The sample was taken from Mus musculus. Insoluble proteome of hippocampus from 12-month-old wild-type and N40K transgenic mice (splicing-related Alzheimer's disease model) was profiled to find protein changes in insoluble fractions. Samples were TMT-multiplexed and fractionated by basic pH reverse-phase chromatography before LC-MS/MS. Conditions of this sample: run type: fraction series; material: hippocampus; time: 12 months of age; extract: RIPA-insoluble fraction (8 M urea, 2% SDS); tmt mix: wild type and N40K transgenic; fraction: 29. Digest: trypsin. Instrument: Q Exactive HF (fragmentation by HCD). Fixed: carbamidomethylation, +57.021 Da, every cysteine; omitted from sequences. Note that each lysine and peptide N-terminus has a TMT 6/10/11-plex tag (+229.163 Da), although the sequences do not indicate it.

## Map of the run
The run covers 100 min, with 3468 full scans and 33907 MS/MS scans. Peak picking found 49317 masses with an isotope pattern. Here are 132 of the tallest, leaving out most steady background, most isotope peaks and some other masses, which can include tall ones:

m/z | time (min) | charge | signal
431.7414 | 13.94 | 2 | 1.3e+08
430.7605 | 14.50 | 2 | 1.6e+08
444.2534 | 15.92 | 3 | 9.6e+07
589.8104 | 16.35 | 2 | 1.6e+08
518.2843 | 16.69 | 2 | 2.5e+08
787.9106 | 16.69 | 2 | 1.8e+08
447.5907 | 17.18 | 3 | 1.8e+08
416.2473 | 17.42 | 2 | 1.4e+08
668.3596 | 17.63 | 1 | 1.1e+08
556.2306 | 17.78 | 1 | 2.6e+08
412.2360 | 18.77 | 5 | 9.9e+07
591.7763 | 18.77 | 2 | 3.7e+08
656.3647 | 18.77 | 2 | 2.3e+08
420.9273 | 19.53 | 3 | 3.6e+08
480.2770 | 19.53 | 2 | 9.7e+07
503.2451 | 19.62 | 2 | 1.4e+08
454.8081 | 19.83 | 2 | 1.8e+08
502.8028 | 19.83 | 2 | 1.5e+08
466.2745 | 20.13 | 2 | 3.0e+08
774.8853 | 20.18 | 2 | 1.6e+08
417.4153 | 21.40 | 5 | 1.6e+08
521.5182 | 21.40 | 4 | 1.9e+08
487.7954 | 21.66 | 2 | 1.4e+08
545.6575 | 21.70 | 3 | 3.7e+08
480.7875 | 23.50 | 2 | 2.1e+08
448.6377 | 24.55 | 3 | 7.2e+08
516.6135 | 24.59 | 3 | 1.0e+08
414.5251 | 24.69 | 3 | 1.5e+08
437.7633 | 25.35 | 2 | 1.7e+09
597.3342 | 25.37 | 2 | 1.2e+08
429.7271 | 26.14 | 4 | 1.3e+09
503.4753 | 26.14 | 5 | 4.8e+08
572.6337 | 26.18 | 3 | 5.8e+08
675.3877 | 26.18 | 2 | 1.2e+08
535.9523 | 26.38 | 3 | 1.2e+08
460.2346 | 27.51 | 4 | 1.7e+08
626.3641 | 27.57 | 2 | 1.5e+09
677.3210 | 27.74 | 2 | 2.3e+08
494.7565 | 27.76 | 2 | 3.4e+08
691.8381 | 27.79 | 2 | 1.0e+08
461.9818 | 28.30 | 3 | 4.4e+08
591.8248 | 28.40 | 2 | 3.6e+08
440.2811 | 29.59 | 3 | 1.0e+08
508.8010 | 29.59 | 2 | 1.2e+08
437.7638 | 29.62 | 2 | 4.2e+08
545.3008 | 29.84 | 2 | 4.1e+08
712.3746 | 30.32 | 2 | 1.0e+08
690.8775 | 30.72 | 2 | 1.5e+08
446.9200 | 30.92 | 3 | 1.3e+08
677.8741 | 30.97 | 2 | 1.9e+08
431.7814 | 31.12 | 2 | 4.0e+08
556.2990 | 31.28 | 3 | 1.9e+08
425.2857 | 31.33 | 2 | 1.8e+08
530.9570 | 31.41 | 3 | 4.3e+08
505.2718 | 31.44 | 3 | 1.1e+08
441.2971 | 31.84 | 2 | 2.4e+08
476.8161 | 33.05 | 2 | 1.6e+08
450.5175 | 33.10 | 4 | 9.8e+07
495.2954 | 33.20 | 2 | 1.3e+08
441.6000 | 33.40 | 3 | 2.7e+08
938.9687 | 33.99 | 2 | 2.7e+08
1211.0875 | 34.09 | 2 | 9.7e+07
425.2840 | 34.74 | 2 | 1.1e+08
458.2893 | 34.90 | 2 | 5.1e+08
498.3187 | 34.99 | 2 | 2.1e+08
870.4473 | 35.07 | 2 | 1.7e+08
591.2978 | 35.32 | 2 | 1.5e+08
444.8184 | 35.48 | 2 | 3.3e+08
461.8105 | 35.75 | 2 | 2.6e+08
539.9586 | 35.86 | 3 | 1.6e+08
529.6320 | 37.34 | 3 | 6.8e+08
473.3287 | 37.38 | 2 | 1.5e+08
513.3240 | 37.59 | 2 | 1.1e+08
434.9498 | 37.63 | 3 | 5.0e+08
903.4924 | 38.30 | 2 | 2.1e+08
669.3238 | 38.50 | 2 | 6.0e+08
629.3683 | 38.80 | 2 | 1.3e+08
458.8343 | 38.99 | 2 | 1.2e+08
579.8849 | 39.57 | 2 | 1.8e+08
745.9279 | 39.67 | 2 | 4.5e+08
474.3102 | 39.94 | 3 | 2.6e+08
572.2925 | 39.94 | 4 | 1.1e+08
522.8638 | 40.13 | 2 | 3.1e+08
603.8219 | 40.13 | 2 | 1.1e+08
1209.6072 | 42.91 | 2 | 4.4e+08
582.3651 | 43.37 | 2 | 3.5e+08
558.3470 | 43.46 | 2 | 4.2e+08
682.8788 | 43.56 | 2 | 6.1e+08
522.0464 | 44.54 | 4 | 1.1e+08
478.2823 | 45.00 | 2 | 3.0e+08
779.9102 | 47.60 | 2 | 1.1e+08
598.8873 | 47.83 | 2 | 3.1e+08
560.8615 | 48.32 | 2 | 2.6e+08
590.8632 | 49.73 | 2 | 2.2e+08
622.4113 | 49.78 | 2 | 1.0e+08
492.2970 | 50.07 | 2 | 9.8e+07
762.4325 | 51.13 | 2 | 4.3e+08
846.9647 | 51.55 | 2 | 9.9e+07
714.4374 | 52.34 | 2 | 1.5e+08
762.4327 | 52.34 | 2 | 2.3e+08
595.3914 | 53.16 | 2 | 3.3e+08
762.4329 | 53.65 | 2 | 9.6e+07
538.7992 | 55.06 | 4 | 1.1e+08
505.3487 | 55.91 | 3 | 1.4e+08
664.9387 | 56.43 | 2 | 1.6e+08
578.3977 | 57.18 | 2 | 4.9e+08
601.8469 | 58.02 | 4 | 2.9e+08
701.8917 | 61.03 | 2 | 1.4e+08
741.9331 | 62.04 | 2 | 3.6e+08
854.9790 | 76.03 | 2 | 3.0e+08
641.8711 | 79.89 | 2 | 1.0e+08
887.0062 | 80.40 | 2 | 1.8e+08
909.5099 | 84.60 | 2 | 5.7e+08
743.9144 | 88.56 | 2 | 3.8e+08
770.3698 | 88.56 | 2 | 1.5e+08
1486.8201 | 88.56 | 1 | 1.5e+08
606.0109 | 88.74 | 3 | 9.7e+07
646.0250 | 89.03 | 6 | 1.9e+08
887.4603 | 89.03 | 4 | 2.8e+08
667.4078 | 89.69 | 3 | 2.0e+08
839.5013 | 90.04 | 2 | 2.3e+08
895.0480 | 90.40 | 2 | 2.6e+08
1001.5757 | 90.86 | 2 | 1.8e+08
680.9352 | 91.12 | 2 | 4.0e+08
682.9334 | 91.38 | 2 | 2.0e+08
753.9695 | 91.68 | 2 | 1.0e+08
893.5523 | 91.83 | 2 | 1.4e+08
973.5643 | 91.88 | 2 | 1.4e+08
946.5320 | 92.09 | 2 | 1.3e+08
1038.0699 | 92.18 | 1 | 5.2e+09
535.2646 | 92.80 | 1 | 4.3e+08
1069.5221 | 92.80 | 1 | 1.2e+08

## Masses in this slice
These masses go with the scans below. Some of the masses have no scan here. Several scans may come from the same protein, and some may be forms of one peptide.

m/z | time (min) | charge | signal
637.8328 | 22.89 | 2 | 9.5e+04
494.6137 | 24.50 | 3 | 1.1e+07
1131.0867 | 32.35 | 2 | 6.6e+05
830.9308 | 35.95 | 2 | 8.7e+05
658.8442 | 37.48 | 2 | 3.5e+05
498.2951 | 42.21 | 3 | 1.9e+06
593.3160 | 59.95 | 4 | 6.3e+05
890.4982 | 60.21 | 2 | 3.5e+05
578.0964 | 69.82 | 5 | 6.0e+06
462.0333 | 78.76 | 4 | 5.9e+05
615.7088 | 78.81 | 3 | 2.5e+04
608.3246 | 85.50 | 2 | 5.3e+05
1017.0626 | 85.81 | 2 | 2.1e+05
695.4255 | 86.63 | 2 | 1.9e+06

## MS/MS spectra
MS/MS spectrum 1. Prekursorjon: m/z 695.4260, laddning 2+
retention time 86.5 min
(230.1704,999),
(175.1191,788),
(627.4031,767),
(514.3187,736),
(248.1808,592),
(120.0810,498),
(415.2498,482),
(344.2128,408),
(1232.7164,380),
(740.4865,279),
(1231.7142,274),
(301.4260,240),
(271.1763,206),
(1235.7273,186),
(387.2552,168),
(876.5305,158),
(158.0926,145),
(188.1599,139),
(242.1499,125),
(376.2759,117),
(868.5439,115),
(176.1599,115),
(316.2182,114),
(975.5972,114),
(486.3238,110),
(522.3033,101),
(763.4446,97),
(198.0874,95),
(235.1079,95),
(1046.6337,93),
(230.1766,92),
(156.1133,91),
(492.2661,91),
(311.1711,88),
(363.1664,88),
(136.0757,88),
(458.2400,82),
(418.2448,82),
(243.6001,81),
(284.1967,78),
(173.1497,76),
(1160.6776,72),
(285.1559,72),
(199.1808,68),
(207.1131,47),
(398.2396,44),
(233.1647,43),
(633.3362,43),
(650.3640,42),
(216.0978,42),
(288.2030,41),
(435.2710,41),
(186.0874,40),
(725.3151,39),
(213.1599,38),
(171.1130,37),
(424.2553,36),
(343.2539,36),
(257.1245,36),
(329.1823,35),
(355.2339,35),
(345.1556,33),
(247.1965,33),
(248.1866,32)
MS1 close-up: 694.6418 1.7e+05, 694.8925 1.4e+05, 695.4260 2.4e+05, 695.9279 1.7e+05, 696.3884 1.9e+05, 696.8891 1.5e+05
Interpreted peaks:
175.1191,y(1)
288.2030,y(2)
435.2710,y(3)
522.3033,y(4)
650.3640,y(5)
763.4446,y(6)
876.5305,y(7)
975.5972,y(8)
1046.6337,y(9)
344.2128,b(1)
415.2498,b(2)
514.3187,b(3)
627.4031,b(4)
740.4865,b(5)
868.5439,b(6)
158.0926,y(1)-NH3
271.1763,y(2)-NH3
418.2448,y(3)-NH3
633.3362,y(5)-NH3
316.2182,a(1)
387.2552,a(2)
486.3238,a(3)
171.1130,internal-AV
198.0874,internal-QS-H2O
207.1131,internal-SF-CO
213.1599,internal-VI
216.0978,internal-QS
235.1079,internal-SF
242.1499,internal-IQ
284.1967,internal-AVI
311.1711,internal-IQS-H2O
329.1823,internal-IQS
345.1556,internal-QSF-H2O
355.2339,internal-IIQ
363.1664,internal-QSF
120.0810,immonium F
230.1704,intact tag
Proposed sequence: NAVIIQSFIR
Confidence in the match: 99%
Protein: Ubiquitin-protein ligase E3C (Ube3c, Q80U95)

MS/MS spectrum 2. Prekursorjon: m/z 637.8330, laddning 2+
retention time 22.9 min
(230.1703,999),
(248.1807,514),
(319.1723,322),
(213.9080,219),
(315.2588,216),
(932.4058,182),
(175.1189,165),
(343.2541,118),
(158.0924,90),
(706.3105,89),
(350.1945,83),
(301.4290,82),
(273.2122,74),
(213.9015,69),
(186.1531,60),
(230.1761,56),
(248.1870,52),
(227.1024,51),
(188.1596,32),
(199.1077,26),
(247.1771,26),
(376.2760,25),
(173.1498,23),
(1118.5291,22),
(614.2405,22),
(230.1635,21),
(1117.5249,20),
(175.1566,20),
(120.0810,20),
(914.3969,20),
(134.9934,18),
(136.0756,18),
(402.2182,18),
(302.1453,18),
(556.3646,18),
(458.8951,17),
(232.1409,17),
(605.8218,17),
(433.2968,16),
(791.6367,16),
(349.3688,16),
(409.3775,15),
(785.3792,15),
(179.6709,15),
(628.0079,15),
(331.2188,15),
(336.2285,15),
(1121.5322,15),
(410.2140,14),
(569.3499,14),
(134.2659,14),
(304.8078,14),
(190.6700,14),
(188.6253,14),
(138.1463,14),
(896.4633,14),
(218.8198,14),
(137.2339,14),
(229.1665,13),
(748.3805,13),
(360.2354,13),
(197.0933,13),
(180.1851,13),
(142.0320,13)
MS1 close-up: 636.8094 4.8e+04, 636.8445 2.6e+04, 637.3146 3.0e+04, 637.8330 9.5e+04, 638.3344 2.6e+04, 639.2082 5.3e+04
Interpreted peaks:
175.1189,y(1)
232.1409,y(2)
319.1723,y(3)
706.3105,y(8)
932.4058,y(10)
343.2541,b(1)
569.3499,b(3)
158.0924,y(1)-NH3
302.1453,y(3)-NH3
914.3969,y(10)-H2O
315.2588,a(1)
230.1703,intact tag
Proposed sequence: IPEGGTGDSGR
Confidence in the match: 65%
Protein: Kinesin-like protein KIF16B (Kif16b, B1AVY7), if the peptide is right

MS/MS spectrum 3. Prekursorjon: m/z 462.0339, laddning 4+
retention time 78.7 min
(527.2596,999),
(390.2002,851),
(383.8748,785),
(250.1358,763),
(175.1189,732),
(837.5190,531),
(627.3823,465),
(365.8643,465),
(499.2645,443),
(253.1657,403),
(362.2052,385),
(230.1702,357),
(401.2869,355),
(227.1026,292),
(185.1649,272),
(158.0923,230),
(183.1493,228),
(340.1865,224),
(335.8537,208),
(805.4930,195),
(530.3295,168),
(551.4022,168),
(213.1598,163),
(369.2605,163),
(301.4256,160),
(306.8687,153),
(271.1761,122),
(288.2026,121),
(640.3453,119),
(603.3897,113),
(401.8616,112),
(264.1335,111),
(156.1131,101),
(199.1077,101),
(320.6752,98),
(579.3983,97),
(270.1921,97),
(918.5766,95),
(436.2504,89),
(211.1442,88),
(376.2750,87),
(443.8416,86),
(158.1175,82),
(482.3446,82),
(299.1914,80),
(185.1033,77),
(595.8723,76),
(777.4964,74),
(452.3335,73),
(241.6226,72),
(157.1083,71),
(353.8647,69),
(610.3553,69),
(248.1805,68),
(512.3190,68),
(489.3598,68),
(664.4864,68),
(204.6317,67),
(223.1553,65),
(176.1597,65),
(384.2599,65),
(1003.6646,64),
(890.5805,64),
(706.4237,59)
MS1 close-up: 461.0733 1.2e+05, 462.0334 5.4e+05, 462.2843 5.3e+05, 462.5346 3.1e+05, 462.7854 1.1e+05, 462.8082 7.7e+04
Interpreted peaks:
175.1189,y(1)
288.2026,y(2)
401.2869,y(3)
530.3295,y(4)
627.3823,y(5)
837.5190,y(7)
603.3897,y(10)²⁺
390.2002,b(1)
527.2596,b(2)
264.1335,b(2)²⁺
640.3453,b(3)
320.6752,b(3)²⁺
157.1083,y(1)-H2O
158.0923,y(1)-NH3
270.1921,y(2)-H2O
271.1761,y(2)-NH3
384.2599,y(3)-NH3
512.3190,y(4)-H2O
610.3553,y(5)-NH3
362.2052,a(1)
499.2645,a(2)
183.1493,internal-PI-CO
185.1649,internal-LV-CO
199.1077,internal-PE-CO
211.1442,internal-PI
213.1598,internal-LV
227.1026,internal-PE
340.1865,internal-IPE
369.2605,internal-VLR
482.3446,internal-LVLR
230.1702,intact tag
Proposed sequence: CHLVLRPIPELLR
Confidence in the match: 99%
Protein: Striated muscle-specific serine/threonine-protein kinase (Speg, Q62407)

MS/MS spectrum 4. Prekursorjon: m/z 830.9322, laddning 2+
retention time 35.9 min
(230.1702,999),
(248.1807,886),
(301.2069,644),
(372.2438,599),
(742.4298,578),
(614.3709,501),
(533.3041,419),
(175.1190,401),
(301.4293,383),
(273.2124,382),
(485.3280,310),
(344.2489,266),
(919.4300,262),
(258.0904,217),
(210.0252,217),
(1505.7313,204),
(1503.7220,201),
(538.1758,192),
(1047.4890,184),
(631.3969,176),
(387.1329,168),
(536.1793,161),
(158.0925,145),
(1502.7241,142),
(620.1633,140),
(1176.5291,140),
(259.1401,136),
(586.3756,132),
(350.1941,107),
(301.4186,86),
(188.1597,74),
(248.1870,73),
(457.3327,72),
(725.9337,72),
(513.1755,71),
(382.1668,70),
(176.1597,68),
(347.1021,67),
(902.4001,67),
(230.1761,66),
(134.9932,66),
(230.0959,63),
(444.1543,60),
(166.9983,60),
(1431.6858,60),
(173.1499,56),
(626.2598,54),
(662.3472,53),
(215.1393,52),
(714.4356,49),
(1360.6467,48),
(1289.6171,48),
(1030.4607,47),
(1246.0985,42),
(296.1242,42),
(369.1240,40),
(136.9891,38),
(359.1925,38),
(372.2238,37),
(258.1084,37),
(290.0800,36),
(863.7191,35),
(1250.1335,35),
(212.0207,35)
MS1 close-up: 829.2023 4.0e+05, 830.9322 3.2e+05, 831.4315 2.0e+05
Interpreted peaks:
175.1190,y(1)
533.3041,y(5)
662.3472,y(6)
919.4300,y(8)
1047.4890,y(9)
1176.5291,y(10)
1289.6171,y(11)
1360.6467,y(12)
301.2069,b(1)
372.2438,b(2)
485.3280,b(3)
614.3709,b(4)
742.4298,b(5)
158.0925,y(1)-NH3
259.1401,y(2)-NH3
372.2238,y(3)-NH3
902.4001,y(8)-NH3
1030.4607,y(9)-NH3
273.2124,a(1)
344.2489,a(2)
457.3327,a(3)
586.3756,a(4)
714.4356,a(5)
215.1393,internal-LT
230.0959,internal-PC-CO
258.0904,internal-PC
258.1084,internal-EQ
290.0800,internal-CE
347.1021,internal-CEG
359.1925,internal-GSLT
369.1240,internal-PCE-H2O
387.1329,internal-PCE
444.1543,internal-PCEG
230.1702,intact tag
Proposed sequence: AALEQPCEGSLTR
Confidence in the match: 99%
Protein: Complexin-2 (Cplx2, P84086)

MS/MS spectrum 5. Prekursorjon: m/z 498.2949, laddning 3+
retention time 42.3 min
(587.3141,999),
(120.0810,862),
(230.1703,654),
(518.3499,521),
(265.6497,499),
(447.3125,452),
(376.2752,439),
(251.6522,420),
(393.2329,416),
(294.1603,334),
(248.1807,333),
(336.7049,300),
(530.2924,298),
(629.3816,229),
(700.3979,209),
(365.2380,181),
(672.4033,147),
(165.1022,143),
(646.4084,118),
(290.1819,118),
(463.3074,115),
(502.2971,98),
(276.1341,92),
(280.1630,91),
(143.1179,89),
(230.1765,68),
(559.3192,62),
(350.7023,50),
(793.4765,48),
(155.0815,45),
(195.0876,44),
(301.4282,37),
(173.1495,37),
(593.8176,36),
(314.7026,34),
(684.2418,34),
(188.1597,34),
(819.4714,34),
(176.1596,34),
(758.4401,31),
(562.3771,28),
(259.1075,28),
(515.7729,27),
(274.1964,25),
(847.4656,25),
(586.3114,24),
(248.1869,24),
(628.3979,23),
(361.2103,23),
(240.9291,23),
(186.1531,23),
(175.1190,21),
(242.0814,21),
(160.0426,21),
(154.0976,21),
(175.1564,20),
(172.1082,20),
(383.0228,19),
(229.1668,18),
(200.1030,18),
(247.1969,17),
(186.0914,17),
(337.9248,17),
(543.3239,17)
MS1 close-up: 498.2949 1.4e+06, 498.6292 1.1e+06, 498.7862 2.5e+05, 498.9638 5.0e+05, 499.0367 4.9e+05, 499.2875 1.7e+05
Interpreted peaks:
376.2752,y(1)
447.3125,y(2)
518.3499,y(3)
646.4084,y(4)
793.4765,y(5)
393.2329,b(1)
530.2924,b(2)
265.6497,b(2)²⁺
587.3141,b(3)
294.1603,b(3)²⁺
700.3979,b(4)
350.7023,b(4)²⁺
847.4656,b(5)
628.3979,y(4)-H2O
629.3816,y(4)-NH3
365.2380,a(1)
502.2971,a(2)
559.3192,a(3)
672.4033,a(4)
819.4714,a(5)
172.1082,internal-QA-CO
195.0876,internal-HG
200.1030,internal-QA
276.1341,internal-FQ
120.0810,immonium F
230.1703,intact tag
Proposed sequence: YHGIFQAAK
Confidence in the match: 99%
Protein: Mitochondrial thiamine pyrophosphate carrier (Slc25a19, Q9DAM5)

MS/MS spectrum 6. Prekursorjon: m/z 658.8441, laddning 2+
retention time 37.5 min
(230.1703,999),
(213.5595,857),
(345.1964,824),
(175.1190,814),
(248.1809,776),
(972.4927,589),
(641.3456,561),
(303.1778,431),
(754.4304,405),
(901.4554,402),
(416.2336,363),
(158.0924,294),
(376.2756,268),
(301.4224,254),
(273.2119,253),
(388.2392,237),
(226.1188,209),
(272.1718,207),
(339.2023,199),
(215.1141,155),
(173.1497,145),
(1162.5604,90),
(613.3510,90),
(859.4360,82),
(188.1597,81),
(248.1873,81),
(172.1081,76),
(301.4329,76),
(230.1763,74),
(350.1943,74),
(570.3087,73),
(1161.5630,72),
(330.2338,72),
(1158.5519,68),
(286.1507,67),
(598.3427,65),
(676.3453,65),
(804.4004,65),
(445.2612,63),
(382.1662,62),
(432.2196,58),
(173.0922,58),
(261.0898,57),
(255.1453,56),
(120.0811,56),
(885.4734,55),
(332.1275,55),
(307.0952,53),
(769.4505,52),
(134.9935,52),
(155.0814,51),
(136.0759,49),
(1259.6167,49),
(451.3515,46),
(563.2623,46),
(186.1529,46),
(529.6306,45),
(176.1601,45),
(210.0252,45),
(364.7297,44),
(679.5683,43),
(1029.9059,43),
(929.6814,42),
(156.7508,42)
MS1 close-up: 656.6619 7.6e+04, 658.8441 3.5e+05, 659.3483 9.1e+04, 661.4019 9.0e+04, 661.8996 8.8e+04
Interpreted peaks:
175.1190,y(1)
303.1778,y(3)
432.2196,y(4)
563.2623,y(5)
676.3453,y(6)
804.4004,y(8)
901.4554,y(9)
972.4927,y(10)
345.1964,b(1)
416.2336,b(2)
570.3087,b(4)
641.3456,b(5)
754.4304,b(6)
885.4734,b(7)
158.0924,y(1)-NH3
215.1141,y(2)-NH3
286.1507,y(3)-NH3
388.2392,a(2)
613.3510,a(5)
155.0814,internal-PG
226.1188,internal-APG
261.0898,internal-ME
332.1275,internal-MEA
339.2023,internal-PGAL
230.1703,intact tag
Proposed sequence: DAPGALMEAGR
Confidence in the match: 99%
Protein: Serine/threonine-protein kinase WNK2 (Wnk2, Q3UH66)

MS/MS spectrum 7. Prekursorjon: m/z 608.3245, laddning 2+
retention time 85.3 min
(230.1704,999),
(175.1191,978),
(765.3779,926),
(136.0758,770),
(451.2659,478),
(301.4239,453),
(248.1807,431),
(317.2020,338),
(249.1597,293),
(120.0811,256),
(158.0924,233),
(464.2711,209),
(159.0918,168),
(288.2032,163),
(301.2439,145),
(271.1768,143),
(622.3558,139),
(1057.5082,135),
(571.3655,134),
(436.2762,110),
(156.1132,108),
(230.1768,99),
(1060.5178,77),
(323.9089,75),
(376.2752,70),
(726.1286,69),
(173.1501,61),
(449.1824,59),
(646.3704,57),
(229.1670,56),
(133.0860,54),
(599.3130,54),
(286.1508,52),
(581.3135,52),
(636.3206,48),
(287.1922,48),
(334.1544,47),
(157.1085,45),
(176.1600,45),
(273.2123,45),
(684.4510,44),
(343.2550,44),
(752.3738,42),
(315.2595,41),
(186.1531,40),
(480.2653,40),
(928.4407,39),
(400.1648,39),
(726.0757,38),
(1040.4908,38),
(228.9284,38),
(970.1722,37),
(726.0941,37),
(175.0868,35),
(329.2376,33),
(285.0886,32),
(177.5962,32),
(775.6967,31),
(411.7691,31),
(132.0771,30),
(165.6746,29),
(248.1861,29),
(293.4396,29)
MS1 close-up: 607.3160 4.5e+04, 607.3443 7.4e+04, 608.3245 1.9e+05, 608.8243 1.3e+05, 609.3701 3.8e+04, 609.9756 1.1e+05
Interpreted peaks:
175.1191,y(1)
288.2032,y(2)
451.2659,y(3)
752.3738,y(5)
317.2020,b(1)
464.2711,b(2)
765.3779,b(4)
928.4407,b(5)
157.1085,y(1)-H2O
158.0924,y(1)-NH3
271.1768,y(2)-NH3
436.2762,a(2)
622.3558,a(3)
599.3130,precursor-H2O²⁺
334.1544,internal-FW
449.1824,internal-FWD
120.0811,immonium F
136.0758,immonium Y
159.0918,immonium W
230.1704,intact tag
Proposed sequence: SFWDYIR
Confidence in the match: 90%
Protein: RUN domain-containing protein 3B (Rundc3b, Q6PDC0)

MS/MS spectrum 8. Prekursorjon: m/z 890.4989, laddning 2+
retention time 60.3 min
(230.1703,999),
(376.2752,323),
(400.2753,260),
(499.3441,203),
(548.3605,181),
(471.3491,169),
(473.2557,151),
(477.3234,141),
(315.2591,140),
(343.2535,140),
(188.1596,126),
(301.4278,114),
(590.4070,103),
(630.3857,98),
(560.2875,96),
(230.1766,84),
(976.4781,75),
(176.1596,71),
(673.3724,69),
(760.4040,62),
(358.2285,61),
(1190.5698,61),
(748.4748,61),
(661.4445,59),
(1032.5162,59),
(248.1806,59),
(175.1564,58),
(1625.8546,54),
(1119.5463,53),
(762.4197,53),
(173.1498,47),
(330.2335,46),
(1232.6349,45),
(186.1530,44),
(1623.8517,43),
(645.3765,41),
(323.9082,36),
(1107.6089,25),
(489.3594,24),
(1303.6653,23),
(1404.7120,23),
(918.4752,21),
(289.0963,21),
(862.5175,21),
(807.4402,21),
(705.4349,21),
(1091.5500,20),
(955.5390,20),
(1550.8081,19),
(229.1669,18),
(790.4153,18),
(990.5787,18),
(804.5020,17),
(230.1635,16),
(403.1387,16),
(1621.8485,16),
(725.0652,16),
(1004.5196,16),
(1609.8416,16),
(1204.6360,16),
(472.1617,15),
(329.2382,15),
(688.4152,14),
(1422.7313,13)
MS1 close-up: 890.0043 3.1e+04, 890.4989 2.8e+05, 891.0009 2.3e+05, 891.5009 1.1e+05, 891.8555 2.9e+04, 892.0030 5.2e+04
Interpreted peaks:
376.2752,y(1)
477.3234,y(2)
548.3605,y(3)
661.4445,y(4)
748.4748,y(5)
862.5175,y(6)
990.5787,y(7)
343.2535,b(1)
400.2753,b(2)
499.3441,b(3)
630.3857,b(4)
790.4153,b(5)
918.4752,b(6)
1032.5162,b(7)
1119.5463,b(8)
1232.6349,b(9)
1303.6653,b(10)
1404.7120,b(11)
315.2591,a(1)
471.3491,a(3)
762.4197,a(5)
1004.5196,a(7)
1091.5500,a(8)
1204.6360,a(9)
289.0963,internal-CQ
403.1387,internal-CQN
230.1703,intact tag
Proposed sequence: LGVMCQNSIATK
Confidence in the match: 99%
Protein: Isoform 3 of Interleukin-1 receptor accessory protein (Il1rap, Q61730-3) (or a close relative)
Probable co-eluting peptide: QDSLSSEVDTLK (2+, m/z 890.50): b(2) 473.2557, y(2) 489.3594, b(3) 560.2875, y(3) 590.4070, b(4) 673.3724, y(4) 705.4349, b(5) 760.4040, y(5) 804.5020, b(7) 976.4781, y(8) 1107.6089, b(9) 1190.5698

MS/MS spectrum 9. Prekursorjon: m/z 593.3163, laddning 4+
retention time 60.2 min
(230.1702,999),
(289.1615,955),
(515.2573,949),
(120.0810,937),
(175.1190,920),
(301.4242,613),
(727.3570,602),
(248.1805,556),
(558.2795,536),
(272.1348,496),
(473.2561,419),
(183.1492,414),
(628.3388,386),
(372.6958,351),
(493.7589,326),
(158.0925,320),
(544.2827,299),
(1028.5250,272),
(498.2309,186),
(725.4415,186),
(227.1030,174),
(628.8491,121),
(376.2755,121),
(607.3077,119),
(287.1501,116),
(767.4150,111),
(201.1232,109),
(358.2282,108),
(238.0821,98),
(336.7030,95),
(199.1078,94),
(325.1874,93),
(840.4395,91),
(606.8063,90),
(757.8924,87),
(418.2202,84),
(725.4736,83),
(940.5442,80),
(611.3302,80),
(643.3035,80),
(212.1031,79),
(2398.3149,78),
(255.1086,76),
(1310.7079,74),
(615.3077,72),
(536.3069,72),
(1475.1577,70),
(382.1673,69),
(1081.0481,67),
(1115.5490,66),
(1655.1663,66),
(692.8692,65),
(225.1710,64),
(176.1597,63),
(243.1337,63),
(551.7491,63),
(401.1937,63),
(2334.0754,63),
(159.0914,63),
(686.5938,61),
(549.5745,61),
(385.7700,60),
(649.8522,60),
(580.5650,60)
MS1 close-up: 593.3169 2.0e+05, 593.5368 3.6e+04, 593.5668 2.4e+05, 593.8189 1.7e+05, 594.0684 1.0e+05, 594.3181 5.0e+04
Interpreted peaks:
175.1190,y(1)
289.1615,y(2)
515.2573,y(4)
628.3388,y(5)
692.8692,y(11)²⁺
358.2282,b(1)
473.2561,b(2)
372.6958,b(4)²⁺
493.7589,b(6)²⁺
1115.5490,b(7)
558.2795,b(7)²⁺
606.8063,b(8)²⁺
158.0925,y(1)-NH3
272.1348,y(2)-NH3
498.2309,y(4)-NH3
767.4150,y(6)-NH3
1028.5250,y(8)-NH3
727.3570,b(4)-NH3
840.4395,b(5)-NH3
199.1078,internal-EP-CO
227.1030,internal-EP
243.1337,internal-LE
325.1874,internal-PIN
418.2202,internal-NFR
120.0810,immonium F
230.1702,intact tag
607.3077,b(8)²⁺ iso1
Proposed sequence: QDRDLEEPINFRLPENR
Confidence in the match: 99%
Protein: Isoform 3 of Interleukin-1 receptor accessory protein (Il1rap, Q61730-3) (or a close relative)

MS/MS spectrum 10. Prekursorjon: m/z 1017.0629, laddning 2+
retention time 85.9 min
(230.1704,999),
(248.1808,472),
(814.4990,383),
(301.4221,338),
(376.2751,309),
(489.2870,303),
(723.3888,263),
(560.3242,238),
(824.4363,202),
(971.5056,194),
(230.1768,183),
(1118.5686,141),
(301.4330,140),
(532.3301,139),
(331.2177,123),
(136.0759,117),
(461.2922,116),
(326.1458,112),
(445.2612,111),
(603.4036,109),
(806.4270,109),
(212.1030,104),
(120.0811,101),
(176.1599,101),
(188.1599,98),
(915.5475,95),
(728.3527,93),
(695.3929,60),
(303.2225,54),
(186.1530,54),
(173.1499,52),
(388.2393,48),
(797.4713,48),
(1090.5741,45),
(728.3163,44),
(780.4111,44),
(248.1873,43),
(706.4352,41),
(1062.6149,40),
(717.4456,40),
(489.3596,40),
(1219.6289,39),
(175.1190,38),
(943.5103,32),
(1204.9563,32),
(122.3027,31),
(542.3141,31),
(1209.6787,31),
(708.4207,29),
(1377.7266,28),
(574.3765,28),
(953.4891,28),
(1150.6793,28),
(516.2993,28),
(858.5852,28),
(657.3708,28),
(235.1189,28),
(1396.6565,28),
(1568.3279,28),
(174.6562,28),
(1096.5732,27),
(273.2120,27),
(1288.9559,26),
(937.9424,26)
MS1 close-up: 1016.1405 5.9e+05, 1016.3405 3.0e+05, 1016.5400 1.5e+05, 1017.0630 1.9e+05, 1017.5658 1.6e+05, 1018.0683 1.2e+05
Interpreted peaks:
376.2751,y(1)
489.3596,y(2)
603.4036,y(3)
717.4456,y(4)
814.4990,y(5)
915.5475,y(6)
1062.6149,y(7)
1209.6787,y(8)
331.2177,b(1)
388.2393,b(2)
489.2870,b(3)
560.3242,b(4)
723.3888,b(5)
824.4363,b(6)
971.5056,b(7)
1118.5686,b(8)
1219.6289,b(9)
797.4713,y(5)-NH3
542.3141,b(4)-H2O
806.4270,b(6)-H2O
953.4891,b(7)-H2O
303.2225,a(1)
461.2922,a(3)
532.3301,a(4)
695.3929,a(5)
943.5103,a(7)
1090.5741,a(8)
212.1030,internal-PN
326.1458,internal-PNN
120.0811,immonium F
136.0759,immonium Y
230.1704,intact tag
Proposed sequence: TGTAYTFFTPNNIK
Confidence in the match: 99%
Protein: Probable ATP-dependent RNA helicase DDX5 (Ddx5, Q61656)

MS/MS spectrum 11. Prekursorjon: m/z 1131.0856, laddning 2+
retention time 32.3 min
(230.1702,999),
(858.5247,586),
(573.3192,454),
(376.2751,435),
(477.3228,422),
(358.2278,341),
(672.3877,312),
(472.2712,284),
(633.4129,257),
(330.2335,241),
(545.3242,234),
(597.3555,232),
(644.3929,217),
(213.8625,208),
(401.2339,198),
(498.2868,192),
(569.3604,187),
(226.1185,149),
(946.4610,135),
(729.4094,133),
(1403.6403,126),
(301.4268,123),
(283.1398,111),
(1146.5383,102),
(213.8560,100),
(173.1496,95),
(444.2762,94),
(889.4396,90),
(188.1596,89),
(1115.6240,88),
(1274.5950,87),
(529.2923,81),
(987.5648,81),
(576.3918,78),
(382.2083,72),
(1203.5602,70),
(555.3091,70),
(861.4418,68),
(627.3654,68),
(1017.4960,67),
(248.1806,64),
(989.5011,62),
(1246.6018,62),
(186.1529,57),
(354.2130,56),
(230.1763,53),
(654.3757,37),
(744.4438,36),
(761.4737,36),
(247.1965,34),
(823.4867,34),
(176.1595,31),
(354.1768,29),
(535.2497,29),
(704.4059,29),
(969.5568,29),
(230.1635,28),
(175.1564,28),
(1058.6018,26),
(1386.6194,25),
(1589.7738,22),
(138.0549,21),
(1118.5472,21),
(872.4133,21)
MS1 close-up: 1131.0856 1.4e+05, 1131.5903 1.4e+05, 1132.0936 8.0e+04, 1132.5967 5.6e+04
Interpreted peaks:
376.2751,y(1)
477.3228,y(2)
576.3918,y(3)
633.4129,y(4)
761.4737,y(5)
858.5247,y(6)
987.5648,y(7)
1058.6018,y(8)
1115.6240,y(9)
1589.7738,y(14)
358.2278,b(1)
472.2712,b(2)
573.3192,b(3)
672.3877,b(4)
729.4094,b(5)
889.4396,b(6)
946.4610,b(7)
1017.4960,b(8)
1146.5383,b(9)
1203.5602,b(10)
1274.5950,b(11)
1403.6403,b(12)
744.4438,y(5)-NH3
969.5568,y(7)-H2O
555.3091,b(3)-H2O
654.3757,b(4)-H2O
872.4133,b(6)-NH3
1386.6194,b(12)-NH3
330.2335,a(1)
444.2762,a(2)
545.3242,a(3)
644.3929,a(4)
861.4418,a(6)
989.5011,a(8)
1118.5472,a(9)
1246.6018,a(11)
226.1185,internal-PQ
283.1398,internal-PQG
382.2083,internal-PQGV
230.1702,intact tag
Proposed sequence: QNTVGCGAEGAEPQGVTK
Confidence in the match: 99%
Protein: Fructosamine-3-kinase (Fn3k, Q9ER35)

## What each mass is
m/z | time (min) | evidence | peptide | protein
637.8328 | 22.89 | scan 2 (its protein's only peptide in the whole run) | IPEGGTGDSGR (uncertain) | Kif16b, if the peptide is right (rests on one peptide)
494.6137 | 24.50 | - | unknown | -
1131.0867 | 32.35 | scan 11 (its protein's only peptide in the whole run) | QNTVGCGAEGAEPQGVTK | Fn3k (rests on one peptide)
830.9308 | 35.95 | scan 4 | AALEQPCEGSLTR | Cplx2
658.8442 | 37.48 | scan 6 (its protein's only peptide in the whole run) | DAPGALMEAGR | Wnk2 (rests on one peptide)
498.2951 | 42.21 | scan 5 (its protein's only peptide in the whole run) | YHGIFQAAK | Slc25a19 (rests on one peptide)
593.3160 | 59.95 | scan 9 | QDRDLEEPINFRLPENR | Il1rap (or a close relative)
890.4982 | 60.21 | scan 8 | LGVMCQNSIATK | Il1rap (or a close relative)
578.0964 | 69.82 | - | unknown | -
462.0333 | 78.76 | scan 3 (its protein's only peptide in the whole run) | CHLVLRPIPELLR | Speg (rests on one peptide)
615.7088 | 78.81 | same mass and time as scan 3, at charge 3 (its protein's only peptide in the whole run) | CHLVLRPIPELLR | Speg (rests on one peptide)
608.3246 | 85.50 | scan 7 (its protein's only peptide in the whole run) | SFWDYIR | Rundc3b (rests on one peptide)
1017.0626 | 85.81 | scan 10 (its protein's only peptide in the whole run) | TGTAYTFFTPNNIK | Ddx5 (rests on one peptide)
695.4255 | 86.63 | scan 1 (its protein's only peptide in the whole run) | NAVIIQSFIR | Ube3c (rests on one peptide)

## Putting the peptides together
- Scans 8 and 9: 2 peptides of Isoform 3 of Interleukin-1 receptor accessory protein (Il1rap, Q61730-3). These scans cover residues 75-91 and 485-496 of its 685 residues. Each could also come from a close relative.